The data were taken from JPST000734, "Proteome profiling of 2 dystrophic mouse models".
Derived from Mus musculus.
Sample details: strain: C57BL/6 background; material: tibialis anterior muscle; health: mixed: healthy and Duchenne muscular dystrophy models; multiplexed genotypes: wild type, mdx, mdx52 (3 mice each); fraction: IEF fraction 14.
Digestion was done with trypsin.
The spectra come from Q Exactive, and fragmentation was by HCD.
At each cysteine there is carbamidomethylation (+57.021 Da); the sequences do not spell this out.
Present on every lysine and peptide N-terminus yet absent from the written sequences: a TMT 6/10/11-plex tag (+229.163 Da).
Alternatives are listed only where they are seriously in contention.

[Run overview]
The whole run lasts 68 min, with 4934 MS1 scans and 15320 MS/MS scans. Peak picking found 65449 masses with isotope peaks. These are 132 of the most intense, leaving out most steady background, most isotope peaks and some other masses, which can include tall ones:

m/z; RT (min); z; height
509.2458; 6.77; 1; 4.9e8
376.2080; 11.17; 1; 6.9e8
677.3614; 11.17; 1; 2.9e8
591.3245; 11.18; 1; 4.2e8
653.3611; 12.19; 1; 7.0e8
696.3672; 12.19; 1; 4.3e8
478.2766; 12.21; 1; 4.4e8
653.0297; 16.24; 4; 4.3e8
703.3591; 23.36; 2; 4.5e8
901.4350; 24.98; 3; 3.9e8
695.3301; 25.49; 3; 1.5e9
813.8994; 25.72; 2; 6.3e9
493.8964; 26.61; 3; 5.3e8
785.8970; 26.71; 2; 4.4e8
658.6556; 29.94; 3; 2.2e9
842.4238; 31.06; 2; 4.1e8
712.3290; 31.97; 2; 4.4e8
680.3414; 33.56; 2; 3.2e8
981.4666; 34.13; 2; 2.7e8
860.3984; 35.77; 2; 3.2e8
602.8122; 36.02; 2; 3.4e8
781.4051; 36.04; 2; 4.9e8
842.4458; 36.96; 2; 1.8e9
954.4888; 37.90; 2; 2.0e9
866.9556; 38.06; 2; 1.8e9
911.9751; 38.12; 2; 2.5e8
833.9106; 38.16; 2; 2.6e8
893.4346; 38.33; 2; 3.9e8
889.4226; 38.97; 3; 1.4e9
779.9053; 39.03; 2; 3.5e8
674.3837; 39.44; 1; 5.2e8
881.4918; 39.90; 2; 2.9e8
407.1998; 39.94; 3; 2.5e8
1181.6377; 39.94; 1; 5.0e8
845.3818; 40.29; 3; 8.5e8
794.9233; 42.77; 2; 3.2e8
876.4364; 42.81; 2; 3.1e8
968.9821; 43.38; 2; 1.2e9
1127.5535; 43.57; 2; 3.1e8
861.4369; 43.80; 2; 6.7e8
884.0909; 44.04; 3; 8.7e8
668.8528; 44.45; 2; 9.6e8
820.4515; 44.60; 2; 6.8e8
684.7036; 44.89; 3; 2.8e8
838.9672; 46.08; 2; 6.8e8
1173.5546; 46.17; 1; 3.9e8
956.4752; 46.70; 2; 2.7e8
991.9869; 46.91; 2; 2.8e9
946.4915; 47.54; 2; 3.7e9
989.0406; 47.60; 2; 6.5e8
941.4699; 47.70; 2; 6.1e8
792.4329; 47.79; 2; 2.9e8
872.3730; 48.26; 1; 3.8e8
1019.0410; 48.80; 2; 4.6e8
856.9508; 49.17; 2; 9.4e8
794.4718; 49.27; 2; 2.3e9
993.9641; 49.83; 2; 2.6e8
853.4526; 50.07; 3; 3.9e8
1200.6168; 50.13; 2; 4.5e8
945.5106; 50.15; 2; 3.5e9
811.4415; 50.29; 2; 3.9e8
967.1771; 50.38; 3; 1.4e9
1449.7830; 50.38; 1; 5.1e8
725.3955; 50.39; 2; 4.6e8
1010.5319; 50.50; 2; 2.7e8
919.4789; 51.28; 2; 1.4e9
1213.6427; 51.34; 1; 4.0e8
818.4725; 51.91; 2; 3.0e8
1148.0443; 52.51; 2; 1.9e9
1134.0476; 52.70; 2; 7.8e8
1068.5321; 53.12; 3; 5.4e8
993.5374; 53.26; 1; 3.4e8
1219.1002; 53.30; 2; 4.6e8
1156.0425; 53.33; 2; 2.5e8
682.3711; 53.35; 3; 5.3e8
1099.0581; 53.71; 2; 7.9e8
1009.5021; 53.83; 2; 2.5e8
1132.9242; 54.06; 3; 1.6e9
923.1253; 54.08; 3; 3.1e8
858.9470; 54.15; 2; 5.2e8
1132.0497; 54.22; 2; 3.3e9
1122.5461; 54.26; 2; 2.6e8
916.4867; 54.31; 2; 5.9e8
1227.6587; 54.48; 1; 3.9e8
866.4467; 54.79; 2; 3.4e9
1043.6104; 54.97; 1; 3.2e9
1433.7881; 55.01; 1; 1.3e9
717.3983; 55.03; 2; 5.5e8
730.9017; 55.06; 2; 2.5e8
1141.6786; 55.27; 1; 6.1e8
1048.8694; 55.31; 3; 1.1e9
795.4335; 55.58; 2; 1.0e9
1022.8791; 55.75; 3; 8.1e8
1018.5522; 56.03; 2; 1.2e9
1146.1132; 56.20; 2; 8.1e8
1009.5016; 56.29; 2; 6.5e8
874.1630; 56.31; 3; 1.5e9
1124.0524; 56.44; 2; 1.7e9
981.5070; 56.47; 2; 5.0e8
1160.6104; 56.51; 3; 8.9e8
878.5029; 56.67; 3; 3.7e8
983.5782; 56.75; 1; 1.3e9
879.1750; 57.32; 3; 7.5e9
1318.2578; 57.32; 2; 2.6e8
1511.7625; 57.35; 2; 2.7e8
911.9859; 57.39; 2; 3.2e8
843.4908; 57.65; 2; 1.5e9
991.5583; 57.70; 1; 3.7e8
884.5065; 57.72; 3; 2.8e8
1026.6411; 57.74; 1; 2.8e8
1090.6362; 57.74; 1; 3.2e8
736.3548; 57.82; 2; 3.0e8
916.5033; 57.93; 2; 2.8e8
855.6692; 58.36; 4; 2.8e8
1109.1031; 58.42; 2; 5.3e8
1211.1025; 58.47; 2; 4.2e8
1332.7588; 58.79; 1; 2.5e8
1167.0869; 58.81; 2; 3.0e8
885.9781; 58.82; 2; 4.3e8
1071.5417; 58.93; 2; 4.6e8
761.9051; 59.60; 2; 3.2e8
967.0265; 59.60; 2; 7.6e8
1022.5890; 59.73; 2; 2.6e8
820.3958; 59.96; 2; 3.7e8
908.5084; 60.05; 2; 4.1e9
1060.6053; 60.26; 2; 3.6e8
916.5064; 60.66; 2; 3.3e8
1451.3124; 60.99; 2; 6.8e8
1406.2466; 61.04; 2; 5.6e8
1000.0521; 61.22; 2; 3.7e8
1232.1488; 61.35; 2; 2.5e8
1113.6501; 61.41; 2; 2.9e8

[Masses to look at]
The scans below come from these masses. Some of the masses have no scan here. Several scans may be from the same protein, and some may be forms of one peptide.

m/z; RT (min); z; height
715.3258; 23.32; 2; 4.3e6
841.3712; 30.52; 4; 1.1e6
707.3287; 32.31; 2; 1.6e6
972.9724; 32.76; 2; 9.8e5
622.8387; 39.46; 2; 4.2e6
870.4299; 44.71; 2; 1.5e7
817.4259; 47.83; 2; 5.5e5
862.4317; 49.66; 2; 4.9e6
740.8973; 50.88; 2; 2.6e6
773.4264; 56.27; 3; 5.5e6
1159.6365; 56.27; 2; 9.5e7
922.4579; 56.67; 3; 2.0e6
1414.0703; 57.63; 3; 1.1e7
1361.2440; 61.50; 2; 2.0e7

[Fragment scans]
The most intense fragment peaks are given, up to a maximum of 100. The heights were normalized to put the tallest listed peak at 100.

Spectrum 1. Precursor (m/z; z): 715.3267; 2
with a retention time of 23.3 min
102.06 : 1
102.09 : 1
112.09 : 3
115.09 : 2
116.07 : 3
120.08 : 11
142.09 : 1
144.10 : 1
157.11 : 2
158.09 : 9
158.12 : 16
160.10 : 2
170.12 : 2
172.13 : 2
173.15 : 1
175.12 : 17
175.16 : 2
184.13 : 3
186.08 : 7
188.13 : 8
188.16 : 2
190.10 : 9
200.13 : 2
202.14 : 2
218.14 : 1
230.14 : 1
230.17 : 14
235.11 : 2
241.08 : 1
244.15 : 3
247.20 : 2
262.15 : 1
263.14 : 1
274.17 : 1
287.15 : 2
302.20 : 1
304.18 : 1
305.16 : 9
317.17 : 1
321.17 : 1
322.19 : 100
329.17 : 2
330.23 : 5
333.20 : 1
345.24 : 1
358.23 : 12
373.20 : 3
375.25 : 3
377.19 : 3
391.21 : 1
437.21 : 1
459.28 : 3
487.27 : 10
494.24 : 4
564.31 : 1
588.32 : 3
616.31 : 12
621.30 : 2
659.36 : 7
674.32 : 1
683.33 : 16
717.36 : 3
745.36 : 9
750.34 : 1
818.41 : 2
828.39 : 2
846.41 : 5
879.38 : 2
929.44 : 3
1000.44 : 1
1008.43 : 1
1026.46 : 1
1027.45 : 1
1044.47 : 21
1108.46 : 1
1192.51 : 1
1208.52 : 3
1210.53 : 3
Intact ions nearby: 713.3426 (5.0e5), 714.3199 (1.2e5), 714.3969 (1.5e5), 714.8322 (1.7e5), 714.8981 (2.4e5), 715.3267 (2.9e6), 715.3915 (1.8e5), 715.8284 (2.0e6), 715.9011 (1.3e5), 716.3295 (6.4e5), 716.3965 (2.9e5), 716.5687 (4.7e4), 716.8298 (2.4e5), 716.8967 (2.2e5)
Fragment annotation: 102.06 -> imm. E | 112.09 -> imm. R-NH3 | 120.08 -> imm. F | 157.11 -> y1-H2O | 158.09 -> y1-NH3 | 175.12 -> y1 | 230.17 -> intact tag | 304.18 -> y2-H2O | 305.16 -> y2-NH3 | 322.19 -> y2 | 330.23 -> a1 | 358.23 -> b1 | 437.21 -> y3 | 459.28 -> a2 | 487.27 -> b2 | 588.32 -> a3 | 616.31 -> b3 | 621.30 -> y5-CH4SO | 683.33 -> prec-CH4SO^2+ | 717.36 -> a4 | 745.36 -> b4 | 750.34 -> y6-CH4SO | 818.41 -> a5 | 828.39 -> b5-H2O | 846.41 -> b5 | 879.38 -> y7-CH4SO | 929.44 -> b6-CH4SO | 1008.43 -> y8-CH4SO | 1044.47 -> b7-CH4SO | 1108.46 -> b7
Peptide candidates:
- QEEETM[Oxidation]DFR: firm, 99%
Protein: RAC-alpha serine/threonine-protein kinase (Akt1, P31750)

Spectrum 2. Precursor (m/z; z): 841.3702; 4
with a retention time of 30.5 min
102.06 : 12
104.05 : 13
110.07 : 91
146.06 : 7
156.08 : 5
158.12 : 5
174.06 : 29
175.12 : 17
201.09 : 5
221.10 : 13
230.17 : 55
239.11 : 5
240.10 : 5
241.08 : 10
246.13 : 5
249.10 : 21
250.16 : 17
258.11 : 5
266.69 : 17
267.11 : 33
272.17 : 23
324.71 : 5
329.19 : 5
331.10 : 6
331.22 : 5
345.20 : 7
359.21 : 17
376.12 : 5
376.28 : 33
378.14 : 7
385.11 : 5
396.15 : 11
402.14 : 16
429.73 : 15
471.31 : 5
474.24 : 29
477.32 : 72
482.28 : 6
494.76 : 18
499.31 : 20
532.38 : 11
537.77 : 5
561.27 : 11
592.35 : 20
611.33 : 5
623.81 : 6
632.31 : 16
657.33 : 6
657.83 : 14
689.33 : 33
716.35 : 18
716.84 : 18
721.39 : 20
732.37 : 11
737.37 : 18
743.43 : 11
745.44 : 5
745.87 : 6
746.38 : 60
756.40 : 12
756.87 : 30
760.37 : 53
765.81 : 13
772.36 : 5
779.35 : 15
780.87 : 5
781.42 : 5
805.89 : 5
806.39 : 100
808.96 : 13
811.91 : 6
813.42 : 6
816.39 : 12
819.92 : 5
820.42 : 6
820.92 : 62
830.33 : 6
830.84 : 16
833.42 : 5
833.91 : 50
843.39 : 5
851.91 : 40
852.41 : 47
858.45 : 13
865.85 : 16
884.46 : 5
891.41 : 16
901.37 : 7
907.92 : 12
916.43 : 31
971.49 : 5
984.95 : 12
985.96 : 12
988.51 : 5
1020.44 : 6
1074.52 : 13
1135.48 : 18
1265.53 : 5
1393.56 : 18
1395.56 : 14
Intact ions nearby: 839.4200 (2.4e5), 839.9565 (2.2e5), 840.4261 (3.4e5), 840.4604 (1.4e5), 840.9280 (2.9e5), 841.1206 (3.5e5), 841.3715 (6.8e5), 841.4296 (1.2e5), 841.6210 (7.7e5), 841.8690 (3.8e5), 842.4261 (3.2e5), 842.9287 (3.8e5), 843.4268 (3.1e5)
Fragment annotation: 102.06 -> imm. E | 104.05 -> imm. M | 110.07 -> imm. H | 175.12 -> y1 | 230.17 -> intact tag | 240.10 -> internal AEG-H2O | 250.16 -> y4^2+ | 258.11 -> internal AEG | 272.17 -> y2 | 331.22 -> a1 | 359.21 -> b1 | 376.12 -> internal MED | 378.14 -> internal EEH-H2O | 396.15 -> internal EEH | 474.24 -> b2 | 482.28 -> y4-NH3 | 494.76 -> y9^2+ | 499.31 -> y4 | 561.27 -> b3 | 611.33 -> y5-NH3 | 632.31 -> b4 | 689.33 -> b5 | 716.35 -> y13^2+ | 716.84 -> y13^2+ M+1 | 732.37 -> a6 | 760.37 -> b6 | 765.81 -> b12^2+ | 772.36 -> y14-NH3^2+ | 780.87 -> y14^2+ | 813.42 -> y7-NH3 | 816.39 -> y15^2+ | 830.33 -> b13^2+ | 830.84 -> b13^2+ M+1 | 843.39 -> y16-NH3^2+ | 851.91 -> y16^2+ | 852.41 -> y16^2+ M+1 | 865.85 -> b14^2+ | 884.46 -> y8-NH3 | 891.41 -> b7 | 901.37 -> b15^2+ | 907.92 -> y17-NH3^2+ | 916.43 -> y17^2+ | 971.49 -> y9-NH3 | 984.95 -> y18^2+ | 988.51 -> y9 | 1020.44 -> b8 | 1135.48 -> b9 | 1393.56 -> b11
Peptide candidates:
- EDSAGAMEDEEHEAAEGEQESATTEARPR via the M+1 peak: firm, 99%
Protein: DnaJ homolog subfamily C member 1 (Dnajc1, Q61712)

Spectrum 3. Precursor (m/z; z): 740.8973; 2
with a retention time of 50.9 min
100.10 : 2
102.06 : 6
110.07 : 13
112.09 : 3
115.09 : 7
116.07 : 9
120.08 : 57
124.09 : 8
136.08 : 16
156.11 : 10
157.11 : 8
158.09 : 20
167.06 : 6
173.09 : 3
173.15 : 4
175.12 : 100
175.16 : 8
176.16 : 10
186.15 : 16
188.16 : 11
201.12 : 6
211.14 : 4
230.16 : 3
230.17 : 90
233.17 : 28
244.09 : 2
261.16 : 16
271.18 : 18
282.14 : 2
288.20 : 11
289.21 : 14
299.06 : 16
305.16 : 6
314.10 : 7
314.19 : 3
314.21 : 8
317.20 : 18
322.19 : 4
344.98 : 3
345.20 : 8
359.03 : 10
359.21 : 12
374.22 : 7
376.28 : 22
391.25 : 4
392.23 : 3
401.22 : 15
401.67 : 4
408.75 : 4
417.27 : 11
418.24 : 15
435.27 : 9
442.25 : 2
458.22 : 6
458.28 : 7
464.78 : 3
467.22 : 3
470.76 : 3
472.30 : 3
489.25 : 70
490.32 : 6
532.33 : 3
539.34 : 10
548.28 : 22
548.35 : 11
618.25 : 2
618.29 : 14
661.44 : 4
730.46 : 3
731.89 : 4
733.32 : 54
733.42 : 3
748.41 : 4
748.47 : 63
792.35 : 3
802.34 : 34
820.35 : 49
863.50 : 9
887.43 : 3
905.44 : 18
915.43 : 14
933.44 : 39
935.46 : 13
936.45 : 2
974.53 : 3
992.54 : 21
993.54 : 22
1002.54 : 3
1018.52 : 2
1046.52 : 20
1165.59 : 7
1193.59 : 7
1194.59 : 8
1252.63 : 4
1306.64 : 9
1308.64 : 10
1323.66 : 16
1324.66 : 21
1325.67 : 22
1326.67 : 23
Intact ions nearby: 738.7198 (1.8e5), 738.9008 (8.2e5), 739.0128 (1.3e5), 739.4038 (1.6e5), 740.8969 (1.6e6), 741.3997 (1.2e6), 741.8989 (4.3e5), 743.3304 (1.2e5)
Fragment annotation: 112.09 -> imm. R-NH3 | 120.08 -> imm. F | 157.11 -> y1-H2O | 158.09 -> y1-NH3 | 175.12 -> y1 | 201.12 -> internal SI | 230.17 -> intact tag | 233.17 -> internal LF-CO | 261.16 -> internal LF | 271.18 -> y2-NH3 | 288.20 -> y2 | 289.21 -> a1 | 314.21 -> internal SIL | 317.20 -> b1 | 374.22 -> b2 | 418.24 -> y3-NH3 | 435.27 -> y3 | 489.25 -> b3 | 548.35 -> y4 | 618.29 -> b4 | 661.44 -> y5 | 730.46 -> y6-H2O | 731.89 -> prec-H2O^2+ | 733.32 -> b5 | 748.47 -> y6 | 792.35 -> a6 | 802.34 -> b6-H2O | 820.35 -> b6 | 863.50 -> y7 | 905.44 -> a7 | 915.43 -> b7-H2O | 933.44 -> b7 | 974.53 -> y8-H2O | 992.54 -> y8 | 993.54 -> y8 M+1 | 1018.52 -> a8 | 1046.52 -> b8 | 1165.59 -> a9 | 1193.59 -> b9 | 1194.59 -> b9 M+1
Peptide candidates:
- SGDQ[Deamidated]DSILFIR: firm, 99%
Protein: Myosin-binding protein H (Mybph, P70402)

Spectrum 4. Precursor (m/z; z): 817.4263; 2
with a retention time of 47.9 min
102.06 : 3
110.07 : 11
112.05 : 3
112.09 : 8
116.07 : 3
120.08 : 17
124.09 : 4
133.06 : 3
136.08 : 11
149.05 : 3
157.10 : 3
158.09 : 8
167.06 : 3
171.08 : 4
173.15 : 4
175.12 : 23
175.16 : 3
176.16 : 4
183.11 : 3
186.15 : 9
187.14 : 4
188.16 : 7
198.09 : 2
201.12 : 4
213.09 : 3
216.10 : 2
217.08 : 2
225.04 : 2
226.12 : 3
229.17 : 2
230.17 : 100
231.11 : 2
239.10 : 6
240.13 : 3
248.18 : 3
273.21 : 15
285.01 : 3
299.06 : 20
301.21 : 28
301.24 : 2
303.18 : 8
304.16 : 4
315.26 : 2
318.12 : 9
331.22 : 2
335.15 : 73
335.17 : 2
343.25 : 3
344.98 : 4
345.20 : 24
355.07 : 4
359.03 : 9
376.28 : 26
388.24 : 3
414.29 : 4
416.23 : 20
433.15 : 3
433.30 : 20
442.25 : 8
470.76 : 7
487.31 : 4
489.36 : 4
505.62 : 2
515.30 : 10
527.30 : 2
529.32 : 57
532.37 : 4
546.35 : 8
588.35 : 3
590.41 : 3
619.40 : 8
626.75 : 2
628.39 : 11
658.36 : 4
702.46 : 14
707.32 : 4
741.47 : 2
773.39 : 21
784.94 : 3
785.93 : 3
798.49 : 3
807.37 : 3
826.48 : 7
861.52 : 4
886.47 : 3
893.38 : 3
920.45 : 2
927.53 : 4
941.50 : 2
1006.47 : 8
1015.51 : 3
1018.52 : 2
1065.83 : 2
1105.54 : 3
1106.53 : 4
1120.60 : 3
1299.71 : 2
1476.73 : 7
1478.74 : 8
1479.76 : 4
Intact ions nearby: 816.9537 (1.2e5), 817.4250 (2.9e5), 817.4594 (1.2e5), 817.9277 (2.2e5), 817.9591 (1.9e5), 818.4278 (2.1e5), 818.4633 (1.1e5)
Fragment annotation: 102.06 -> imm. E | 112.09 -> imm. R-NH3 | 158.09 -> y1-NH3 | 175.12 -> y1 | 230.17 -> intact tag | 273.21 -> a1 | 301.21 -> b1 | 318.12 -> y2-NH3 | 335.15 -> y2 | 414.29 -> b2 | 433.15 -> y3-NH3 | 529.32 -> b3 | 628.39 -> b4 | 707.32 -> y6 | 741.47 -> b5 | 798.49 -> b6 | 893.38 -> y8 | 927.53 -> b7 | 1006.47 -> y9 | 1105.54 -> y10 | 1106.53 -> y10 M+1 | 1299.71 -> b11
Peptide candidates:
- AIN[Deamidated]VLGEASVDCR: firm, 99%
Protein: Myosin-binding protein H (Mybph, P70402)

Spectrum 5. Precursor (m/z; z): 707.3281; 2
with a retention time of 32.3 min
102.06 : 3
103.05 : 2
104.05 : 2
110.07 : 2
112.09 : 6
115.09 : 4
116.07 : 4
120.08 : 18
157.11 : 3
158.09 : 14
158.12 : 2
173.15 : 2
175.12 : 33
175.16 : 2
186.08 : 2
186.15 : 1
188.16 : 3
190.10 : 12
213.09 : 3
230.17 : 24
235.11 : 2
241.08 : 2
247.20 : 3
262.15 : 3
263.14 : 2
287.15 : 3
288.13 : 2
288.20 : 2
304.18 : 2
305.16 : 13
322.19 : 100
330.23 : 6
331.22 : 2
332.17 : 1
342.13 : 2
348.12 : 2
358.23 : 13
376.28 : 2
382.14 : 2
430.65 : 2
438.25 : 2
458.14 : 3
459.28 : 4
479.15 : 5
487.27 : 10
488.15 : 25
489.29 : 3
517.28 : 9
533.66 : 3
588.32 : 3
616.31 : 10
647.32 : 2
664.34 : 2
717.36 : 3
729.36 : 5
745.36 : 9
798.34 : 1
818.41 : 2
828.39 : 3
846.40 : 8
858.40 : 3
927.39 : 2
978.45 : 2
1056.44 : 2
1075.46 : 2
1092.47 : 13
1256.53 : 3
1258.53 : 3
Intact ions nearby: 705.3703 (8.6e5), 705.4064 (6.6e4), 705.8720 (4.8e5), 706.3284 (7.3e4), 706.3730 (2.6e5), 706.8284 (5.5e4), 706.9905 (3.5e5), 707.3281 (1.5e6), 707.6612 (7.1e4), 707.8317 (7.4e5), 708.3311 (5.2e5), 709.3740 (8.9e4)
Against scan 1, the neutral mass is about 16.00 Da lighter. Recurring here: that scan's b1, b2, b3, b4, b5, y1 and y2. Shifted by that mass: that scan's b7 to 1092.47.
Fragment annotation: 102.06 -> imm. E | 104.05 -> imm. M | 112.09 -> imm. R-NH3 | 120.08 -> imm. F | 157.11 -> y1-H2O | 158.09 -> y1-NH3 | 175.12 -> y1 | 230.17 -> intact tag | 304.18 -> y2-H2O | 305.16 -> y2-NH3 | 322.19 -> y2 | 330.23 -> a1 | 348.12 -> internal TMD | 358.23 -> b1 | 459.28 -> a2 | 487.27 -> b2 | 588.32 -> a3 | 616.31 -> b3 | 717.36 -> a4 | 745.36 -> b4 | 798.34 -> y6 | 818.41 -> a5 | 828.39 -> b5-H2O | 846.40 -> b5 | 927.39 -> y7 | 1056.44 -> y8 | 1092.47 -> b7
Peptide candidates:
- QEEETMDFR: firm, 99%
Protein: RAC-alpha serine/threonine-protein kinase (Akt1, P31750)

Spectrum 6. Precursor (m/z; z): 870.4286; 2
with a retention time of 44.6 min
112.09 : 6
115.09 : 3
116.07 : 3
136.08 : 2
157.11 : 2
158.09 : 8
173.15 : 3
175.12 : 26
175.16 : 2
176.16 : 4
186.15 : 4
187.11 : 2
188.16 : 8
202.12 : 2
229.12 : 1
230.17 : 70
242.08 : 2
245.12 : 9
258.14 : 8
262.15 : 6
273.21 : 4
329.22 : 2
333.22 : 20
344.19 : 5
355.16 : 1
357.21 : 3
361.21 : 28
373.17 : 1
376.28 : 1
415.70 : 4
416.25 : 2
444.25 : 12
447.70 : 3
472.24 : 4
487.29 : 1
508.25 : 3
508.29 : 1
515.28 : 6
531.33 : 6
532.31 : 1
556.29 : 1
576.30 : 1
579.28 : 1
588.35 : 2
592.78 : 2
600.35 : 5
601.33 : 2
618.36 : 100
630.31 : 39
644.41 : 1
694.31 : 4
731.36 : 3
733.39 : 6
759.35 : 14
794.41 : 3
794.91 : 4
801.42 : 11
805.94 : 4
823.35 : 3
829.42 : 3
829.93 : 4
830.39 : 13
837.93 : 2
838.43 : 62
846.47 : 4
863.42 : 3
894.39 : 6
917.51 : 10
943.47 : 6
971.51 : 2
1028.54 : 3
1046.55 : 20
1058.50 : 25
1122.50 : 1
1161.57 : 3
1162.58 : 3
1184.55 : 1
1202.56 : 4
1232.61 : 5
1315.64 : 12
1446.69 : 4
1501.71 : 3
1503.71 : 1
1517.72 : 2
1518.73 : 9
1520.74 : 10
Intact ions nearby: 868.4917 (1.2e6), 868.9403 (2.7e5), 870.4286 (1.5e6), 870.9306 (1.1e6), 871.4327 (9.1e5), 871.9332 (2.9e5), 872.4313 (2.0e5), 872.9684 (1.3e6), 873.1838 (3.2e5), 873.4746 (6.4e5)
Fragment annotation: 112.09 -> imm. R-NH3 | 157.11 -> y1-H2O | 158.09 -> y1-NH3 | 175.12 -> y1 | 230.17 -> intact tag | 245.12 -> y2-NH3 | 258.14 -> internal SGL | 262.15 -> y2 | 333.22 -> a1 | 344.19 -> y3-NH3 | 357.21 -> internal SGLV | 361.21 -> b1 | 373.17 -> internal LDSG | 444.25 -> b2-CH4SO | 508.25 -> b2 | 515.28 -> b3-CH4SO | 531.33 -> y5 | 579.28 -> b3 | 600.35 -> y6-H2O | 601.33 -> y6-NH3 | 618.36 -> y6 | 630.31 -> b4-CH4SO | 694.31 -> b4 | 733.39 -> y7 | 759.35 -> b5-CH4SO | 823.35 -> b5 | 830.39 -> b6-CH4SO | 838.43 -> prec-CH4SO^2+ | 846.47 -> y8 | 894.39 -> b6 | 917.51 -> y9 | 943.47 -> b7-CH4SO | 1028.54 -> y10-H2O | 1046.55 -> y10 | 1058.50 -> b8-CH4SO | 1122.50 -> b8 | 1161.57 -> y11 | 1162.58 -> y11 M+1 | 1202.56 -> b10-CH4SO | 1232.61 -> y12 | 1315.64 -> y13-CH4SO
Peptide candidates:
- MM[Oxidation]ADEALDSGLVSR: firm, 98%
Protein: Delta(3,5)-Delta(2,4)-dienoyl-CoA isomerase, mitochondrial (Ech1, O35459)

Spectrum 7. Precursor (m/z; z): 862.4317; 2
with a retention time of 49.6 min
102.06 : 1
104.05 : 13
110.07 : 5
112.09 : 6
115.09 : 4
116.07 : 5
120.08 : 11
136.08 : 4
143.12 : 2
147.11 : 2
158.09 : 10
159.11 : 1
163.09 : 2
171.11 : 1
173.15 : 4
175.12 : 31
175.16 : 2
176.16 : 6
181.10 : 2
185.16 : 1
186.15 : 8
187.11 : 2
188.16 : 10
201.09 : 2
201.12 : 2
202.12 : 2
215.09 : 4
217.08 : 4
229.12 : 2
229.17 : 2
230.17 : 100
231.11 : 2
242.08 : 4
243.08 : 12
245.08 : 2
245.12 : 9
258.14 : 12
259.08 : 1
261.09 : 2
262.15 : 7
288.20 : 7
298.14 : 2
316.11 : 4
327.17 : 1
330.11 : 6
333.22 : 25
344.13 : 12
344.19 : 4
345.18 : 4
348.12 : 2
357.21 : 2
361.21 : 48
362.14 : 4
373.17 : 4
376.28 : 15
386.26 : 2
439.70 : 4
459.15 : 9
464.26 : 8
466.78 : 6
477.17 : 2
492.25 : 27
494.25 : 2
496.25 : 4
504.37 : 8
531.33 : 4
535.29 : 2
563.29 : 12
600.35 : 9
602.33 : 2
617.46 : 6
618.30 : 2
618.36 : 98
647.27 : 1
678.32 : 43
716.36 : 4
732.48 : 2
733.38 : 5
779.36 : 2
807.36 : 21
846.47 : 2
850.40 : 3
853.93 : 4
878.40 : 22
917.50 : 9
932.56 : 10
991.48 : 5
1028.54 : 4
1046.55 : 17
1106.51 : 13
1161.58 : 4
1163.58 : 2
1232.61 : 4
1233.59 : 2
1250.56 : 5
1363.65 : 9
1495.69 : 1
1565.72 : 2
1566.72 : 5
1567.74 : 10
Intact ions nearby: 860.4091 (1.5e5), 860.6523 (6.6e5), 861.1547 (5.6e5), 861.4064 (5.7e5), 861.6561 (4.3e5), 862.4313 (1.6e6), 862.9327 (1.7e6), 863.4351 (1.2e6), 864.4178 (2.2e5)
Against scan 6, this peptide measures about 15.99 Da lighter. Shared peaks include that scan's y5, y6, y7, y8, y9, y10, y11 and y12. Shifted by that mass: that scan's b2 to 492.25, b3 to 563.29, b4 to 678.32, b5 to 807.36, b6 to 878.40.
Fragment annotation: 102.06 -> imm. E | 104.05 -> imm. M | 112.09 -> imm. R-NH3 | 143.12 -> internal GL-CO | 158.09 -> y1-NH3 | 159.11 -> internal VS-CO | 171.11 -> internal GL | 175.12 -> y1 | 187.11 -> internal VS | 201.09 -> internal EA | 201.12 -> internal LD-CO | 217.08 -> internal DE-CO | 229.12 -> internal LD | 230.17 -> intact tag | 245.08 -> internal DE | 245.12 -> y2-NH3 | 258.14 -> internal SGL | 262.15 -> y2 | 316.11 -> internal ADE | 333.22 -> a1 | 344.19 -> y3-NH3 | 357.21 -> internal SGLV | 361.21 -> b1 | 373.17 -> internal LDSG | 464.26 -> a2 | 492.25 -> b2 | 531.33 -> y5 | 535.29 -> a3 | 563.29 -> b3 | 600.35 -> y6-H2O | 618.36 -> y6 | 678.32 -> b4 | 716.36 -> y7-NH3 | 733.38 -> y7 | 779.36 -> a5 | 807.36 -> b5 | 846.47 -> y8 | 850.40 -> a6 | 853.93 -> prec-NH3^2+ | 878.40 -> b6 | 917.50 -> y9 | 991.48 -> b7 | 1028.54 -> y10-H2O | 1046.55 -> y10 | 1106.51 -> b8 | 1161.58 -> y11 | 1232.61 -> y12 | 1250.56 -> b10 | 1363.65 -> b11
Peptide candidates:
- MMADEALDSGLVSR: firm, 99%
Protein: Delta(3,5)-Delta(2,4)-dienoyl-CoA isomerase, mitochondrial (Ech1, O35459)

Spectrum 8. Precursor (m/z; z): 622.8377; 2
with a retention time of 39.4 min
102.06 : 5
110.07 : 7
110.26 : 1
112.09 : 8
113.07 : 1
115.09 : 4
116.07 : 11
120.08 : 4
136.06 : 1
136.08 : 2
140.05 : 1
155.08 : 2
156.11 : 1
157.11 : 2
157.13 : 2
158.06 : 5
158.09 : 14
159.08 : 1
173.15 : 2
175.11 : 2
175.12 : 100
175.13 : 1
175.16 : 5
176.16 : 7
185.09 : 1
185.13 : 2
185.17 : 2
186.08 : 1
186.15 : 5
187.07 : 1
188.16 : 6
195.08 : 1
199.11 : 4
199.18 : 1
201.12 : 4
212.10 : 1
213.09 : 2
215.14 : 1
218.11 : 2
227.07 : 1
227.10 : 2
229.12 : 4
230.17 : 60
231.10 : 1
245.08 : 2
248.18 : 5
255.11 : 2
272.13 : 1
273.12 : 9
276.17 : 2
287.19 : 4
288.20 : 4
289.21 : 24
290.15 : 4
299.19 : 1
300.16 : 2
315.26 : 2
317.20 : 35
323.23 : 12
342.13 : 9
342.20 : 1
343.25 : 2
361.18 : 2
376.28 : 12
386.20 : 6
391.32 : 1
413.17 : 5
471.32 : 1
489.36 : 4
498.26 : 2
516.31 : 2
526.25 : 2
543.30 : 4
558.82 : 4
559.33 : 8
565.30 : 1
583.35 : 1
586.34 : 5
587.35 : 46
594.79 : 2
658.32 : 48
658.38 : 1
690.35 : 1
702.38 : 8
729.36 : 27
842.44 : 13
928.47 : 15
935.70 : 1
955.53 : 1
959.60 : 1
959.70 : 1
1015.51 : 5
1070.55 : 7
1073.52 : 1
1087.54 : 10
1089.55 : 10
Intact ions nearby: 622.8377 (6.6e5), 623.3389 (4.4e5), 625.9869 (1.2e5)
Fragment annotation: 102.06 -> imm. E | 112.09 -> imm. R-NH3 | 157.11 -> y1-H2O | 157.13 -> internal AL-CO | 158.09 -> y1-NH3 | 159.08 -> internal DA-CO | 175.12 -> y1 | 185.13 -> internal AL | 187.07 -> internal DA | 199.11 -> internal PE-CO | 201.12 -> internal LD-CO | 227.07 -> internal ED-H2O | 227.10 -> internal PE | 229.12 -> internal LD | 230.17 -> intact tag | 245.08 -> internal ED | 272.13 -> y2-H2O | 273.12 -> y2-NH3 | 289.21 -> a1 | 290.15 -> y2 | 300.16 -> internal DAL | 317.20 -> b1 | 342.13 -> internal PED | 342.20 -> internal LLD | 386.20 -> y3-NH3 | 413.17 -> internal PEDA | 516.31 -> y4 | 526.25 -> internal PEDAL | 543.30 -> b3 | 587.35 -> y5 | 658.32 -> b4 | 702.38 -> y6 | 729.36 -> b5 | 842.44 -> b6 | 928.47 -> y8 | 955.53 -> b7 | 1070.55 -> b8
Peptide candidates:
- SPEDALLDR: firm, 99%
Protein: A-kinase anchor protein 9 (Akap9, Q70FJ1)

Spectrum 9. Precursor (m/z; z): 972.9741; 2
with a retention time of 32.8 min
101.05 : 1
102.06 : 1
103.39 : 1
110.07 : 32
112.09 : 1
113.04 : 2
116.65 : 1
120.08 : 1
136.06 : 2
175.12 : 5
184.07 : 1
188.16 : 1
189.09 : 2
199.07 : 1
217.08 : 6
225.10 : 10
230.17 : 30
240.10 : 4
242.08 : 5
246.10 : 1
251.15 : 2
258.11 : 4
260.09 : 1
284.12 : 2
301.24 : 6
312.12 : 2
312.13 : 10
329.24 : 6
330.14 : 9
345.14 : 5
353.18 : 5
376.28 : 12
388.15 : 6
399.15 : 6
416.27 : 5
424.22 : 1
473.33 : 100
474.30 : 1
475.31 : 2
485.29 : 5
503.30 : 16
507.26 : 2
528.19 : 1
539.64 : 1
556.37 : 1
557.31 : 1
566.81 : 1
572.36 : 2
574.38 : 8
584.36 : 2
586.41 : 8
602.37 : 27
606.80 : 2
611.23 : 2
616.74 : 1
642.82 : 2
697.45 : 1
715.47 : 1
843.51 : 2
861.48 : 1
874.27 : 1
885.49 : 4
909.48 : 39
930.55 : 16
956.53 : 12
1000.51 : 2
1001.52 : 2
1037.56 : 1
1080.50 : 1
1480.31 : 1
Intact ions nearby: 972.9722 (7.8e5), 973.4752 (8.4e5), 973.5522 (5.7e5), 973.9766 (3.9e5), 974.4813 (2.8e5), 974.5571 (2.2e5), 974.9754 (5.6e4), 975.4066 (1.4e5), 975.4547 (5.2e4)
Fragment annotation: 102.06 -> imm. E | 110.07 -> imm. H | 230.17 -> intact tag | 284.12 -> internal PAD | 301.24 -> a1 | 312.13 -> y3-H2O | 329.24 -> b1 | 330.14 -> y3 | 399.15 -> internal PADD | 416.27 -> b2 | 475.31 -> a3 | 485.29 -> b3-H2O | 503.30 -> b3 | 528.19 -> internal PADDE | 574.38 -> a4 | 584.36 -> b4-H2O | 602.37 -> b4 | 885.49 -> b7 | 1000.51 -> b8
Peptide candidates:
- VSSVPADDETANSIHSS: good, 90%
Protein: Diphthine--ammonia ligase (Dph6, Q9CQ28)

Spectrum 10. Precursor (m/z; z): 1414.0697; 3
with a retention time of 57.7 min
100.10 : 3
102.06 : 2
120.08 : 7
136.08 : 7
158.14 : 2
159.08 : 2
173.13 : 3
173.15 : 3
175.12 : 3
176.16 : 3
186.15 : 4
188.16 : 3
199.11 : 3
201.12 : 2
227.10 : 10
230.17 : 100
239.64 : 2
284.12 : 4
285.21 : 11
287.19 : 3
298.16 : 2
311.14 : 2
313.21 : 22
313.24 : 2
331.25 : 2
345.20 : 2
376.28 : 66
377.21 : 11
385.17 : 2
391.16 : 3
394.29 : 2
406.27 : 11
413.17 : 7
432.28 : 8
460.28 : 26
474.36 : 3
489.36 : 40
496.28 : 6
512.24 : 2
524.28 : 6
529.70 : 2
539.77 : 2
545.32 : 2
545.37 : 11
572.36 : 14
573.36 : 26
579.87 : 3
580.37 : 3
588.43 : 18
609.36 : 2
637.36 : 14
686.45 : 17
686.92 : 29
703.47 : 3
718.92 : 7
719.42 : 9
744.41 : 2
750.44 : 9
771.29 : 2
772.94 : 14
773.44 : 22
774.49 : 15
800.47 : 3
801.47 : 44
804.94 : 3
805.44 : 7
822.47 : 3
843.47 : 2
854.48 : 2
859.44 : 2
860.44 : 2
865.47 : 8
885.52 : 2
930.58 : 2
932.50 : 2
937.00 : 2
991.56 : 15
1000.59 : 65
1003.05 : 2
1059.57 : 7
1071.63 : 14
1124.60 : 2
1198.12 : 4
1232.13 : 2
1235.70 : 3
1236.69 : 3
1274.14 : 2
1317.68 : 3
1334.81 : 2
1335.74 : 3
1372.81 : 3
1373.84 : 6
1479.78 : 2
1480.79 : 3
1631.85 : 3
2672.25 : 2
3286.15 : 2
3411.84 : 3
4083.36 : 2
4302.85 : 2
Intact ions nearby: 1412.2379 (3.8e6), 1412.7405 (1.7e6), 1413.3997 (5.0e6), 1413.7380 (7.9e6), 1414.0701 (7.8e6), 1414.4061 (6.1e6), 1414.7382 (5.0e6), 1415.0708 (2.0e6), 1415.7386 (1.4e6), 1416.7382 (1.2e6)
Fragment annotation: nothing assigned
Peptide candidates: unknown

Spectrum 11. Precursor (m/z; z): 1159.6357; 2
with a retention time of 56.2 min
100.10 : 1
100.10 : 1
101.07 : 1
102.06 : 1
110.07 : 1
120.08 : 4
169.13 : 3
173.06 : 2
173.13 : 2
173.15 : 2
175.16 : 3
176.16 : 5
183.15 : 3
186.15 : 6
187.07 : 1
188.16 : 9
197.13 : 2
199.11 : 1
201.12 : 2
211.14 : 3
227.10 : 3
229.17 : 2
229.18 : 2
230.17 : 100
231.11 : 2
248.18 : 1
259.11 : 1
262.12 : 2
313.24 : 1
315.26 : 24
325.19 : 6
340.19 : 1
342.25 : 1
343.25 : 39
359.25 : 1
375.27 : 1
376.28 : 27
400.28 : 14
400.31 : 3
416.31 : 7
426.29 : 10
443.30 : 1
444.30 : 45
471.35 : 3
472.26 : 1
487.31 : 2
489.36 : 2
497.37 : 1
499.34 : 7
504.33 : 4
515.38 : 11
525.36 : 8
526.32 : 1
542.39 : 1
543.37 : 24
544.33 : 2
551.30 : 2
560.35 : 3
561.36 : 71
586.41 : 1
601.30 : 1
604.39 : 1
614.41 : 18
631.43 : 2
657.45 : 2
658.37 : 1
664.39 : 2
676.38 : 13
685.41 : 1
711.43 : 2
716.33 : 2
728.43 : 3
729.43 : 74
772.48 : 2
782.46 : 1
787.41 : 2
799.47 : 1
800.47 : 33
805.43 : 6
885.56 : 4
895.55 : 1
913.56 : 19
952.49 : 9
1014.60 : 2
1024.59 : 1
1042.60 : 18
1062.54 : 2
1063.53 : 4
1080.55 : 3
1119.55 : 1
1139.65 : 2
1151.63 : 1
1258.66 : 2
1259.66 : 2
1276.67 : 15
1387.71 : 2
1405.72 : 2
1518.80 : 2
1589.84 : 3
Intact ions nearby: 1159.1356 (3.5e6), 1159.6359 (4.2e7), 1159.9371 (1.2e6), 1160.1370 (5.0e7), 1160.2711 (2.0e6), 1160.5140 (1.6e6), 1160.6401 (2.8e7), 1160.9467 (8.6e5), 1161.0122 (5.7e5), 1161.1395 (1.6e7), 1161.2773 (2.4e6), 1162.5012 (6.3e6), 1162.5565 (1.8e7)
Fragment annotation: 101.07 -> imm. Q | 102.06 -> imm. E | 120.08 -> imm. F | 169.13 -> internal PV-CO | 173.06 -> internal DG | 173.13 -> internal TV-CO | 187.07 -> internal AD | 197.13 -> internal PV | 199.11 -> internal EP-CO | 201.12 -> internal TV | 227.10 -> internal EP | 230.17 -> intact tag | 315.26 -> a1 | 325.19 -> internal PVQ | 340.19 -> internal LEP | 343.25 -> b1 | 359.25 -> y1-NH3 | 376.28 -> y1 | 416.31 -> a2 | 426.29 -> b2-H2O | 444.30 -> b2 | 472.26 -> internal PVQF | 487.31 -> y2-NH3 | 504.33 -> y2 | 515.38 -> a3 | 525.36 -> b3-H2O | 543.37 -> b3 | 544.33 -> y3-NH3 | 561.36 -> y3 | 586.41 -> a4 | 601.30 -> internal PVQFE | 614.41 -> b4 | 658.37 -> y4-H2O | 676.38 -> y4 | 711.43 -> b5-H2O | 716.33 -> internal PVQFED | 729.43 -> b5 | 772.48 -> a6 | 782.46 -> b6-H2O | 787.41 -> y5-H2O | 800.47 -> b6 | 805.43 -> y5 | 885.56 -> a7 | 895.55 -> b7-H2O | 913.56 -> b7 | 952.49 -> y6 | 1014.60 -> a8 | 1024.59 -> b8-H2O | 1042.60 -> b8 | 1062.54 -> y7-H2O | 1063.53 -> y7-NH3 | 1080.55 -> y7 | 1139.65 -> b9 | 1258.66 -> y9-H2O | 1259.66 -> y9-NH3 | 1276.67 -> y9 | 1387.71 -> y10-H2O | 1405.72 -> y10 | 1518.80 -> y11 | 1589.84 -> y12
Peptide candidates:
- LTVADALEPVQFEDGQK: firm, 99%
Protein: cAMP-dependent protein kinase type I-alpha regulatory subunit (Prkar1a, Q9DBC7)

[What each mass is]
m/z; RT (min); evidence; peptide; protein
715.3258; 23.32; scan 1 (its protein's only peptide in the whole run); QEEETM[Oxidation]DFR; Akt1 (rests on one peptide)
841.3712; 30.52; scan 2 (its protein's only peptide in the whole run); EDSAGAMEDEEHEAAEGEQESATTEARPR via the M+1 peak; Dnajc1 (rests on one peptide)
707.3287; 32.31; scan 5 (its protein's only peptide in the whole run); QEEETMDFR; Akt1 (rests on one peptide)
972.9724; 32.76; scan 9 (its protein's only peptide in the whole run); VSSVPADDETANSIHSS; Dph6 (rests on one peptide)
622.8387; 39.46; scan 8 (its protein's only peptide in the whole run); SPEDALLDR; Akap9 (rests on one peptide)
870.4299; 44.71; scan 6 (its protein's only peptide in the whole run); MM[Oxidation]ADEALDSGLVSR; Ech1 (rests on one peptide)
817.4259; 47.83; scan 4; AIN[Deamidated]VLGEASVDCR; Mybph
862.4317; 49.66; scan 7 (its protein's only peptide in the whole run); MMADEALDSGLVSR; Ech1 (rests on one peptide)
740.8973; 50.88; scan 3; SGDQ[Deamidated]DSILFIR; Mybph
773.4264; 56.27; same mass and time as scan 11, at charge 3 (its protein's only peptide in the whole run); LTVADALEPVQFEDGQK; Prkar1a (rests on one peptide)
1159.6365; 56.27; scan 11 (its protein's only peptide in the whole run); LTVADALEPVQFEDGQK; Prkar1a (rests on one peptide)
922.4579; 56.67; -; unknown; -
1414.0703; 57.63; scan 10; unknown; -
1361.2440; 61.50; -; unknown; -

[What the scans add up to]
- Scans 3 and 4: 2 peptides of Myosin-binding protein H (Mybph, P70402). These scans cover residues 230-240 and 462-474 of its 483 residues.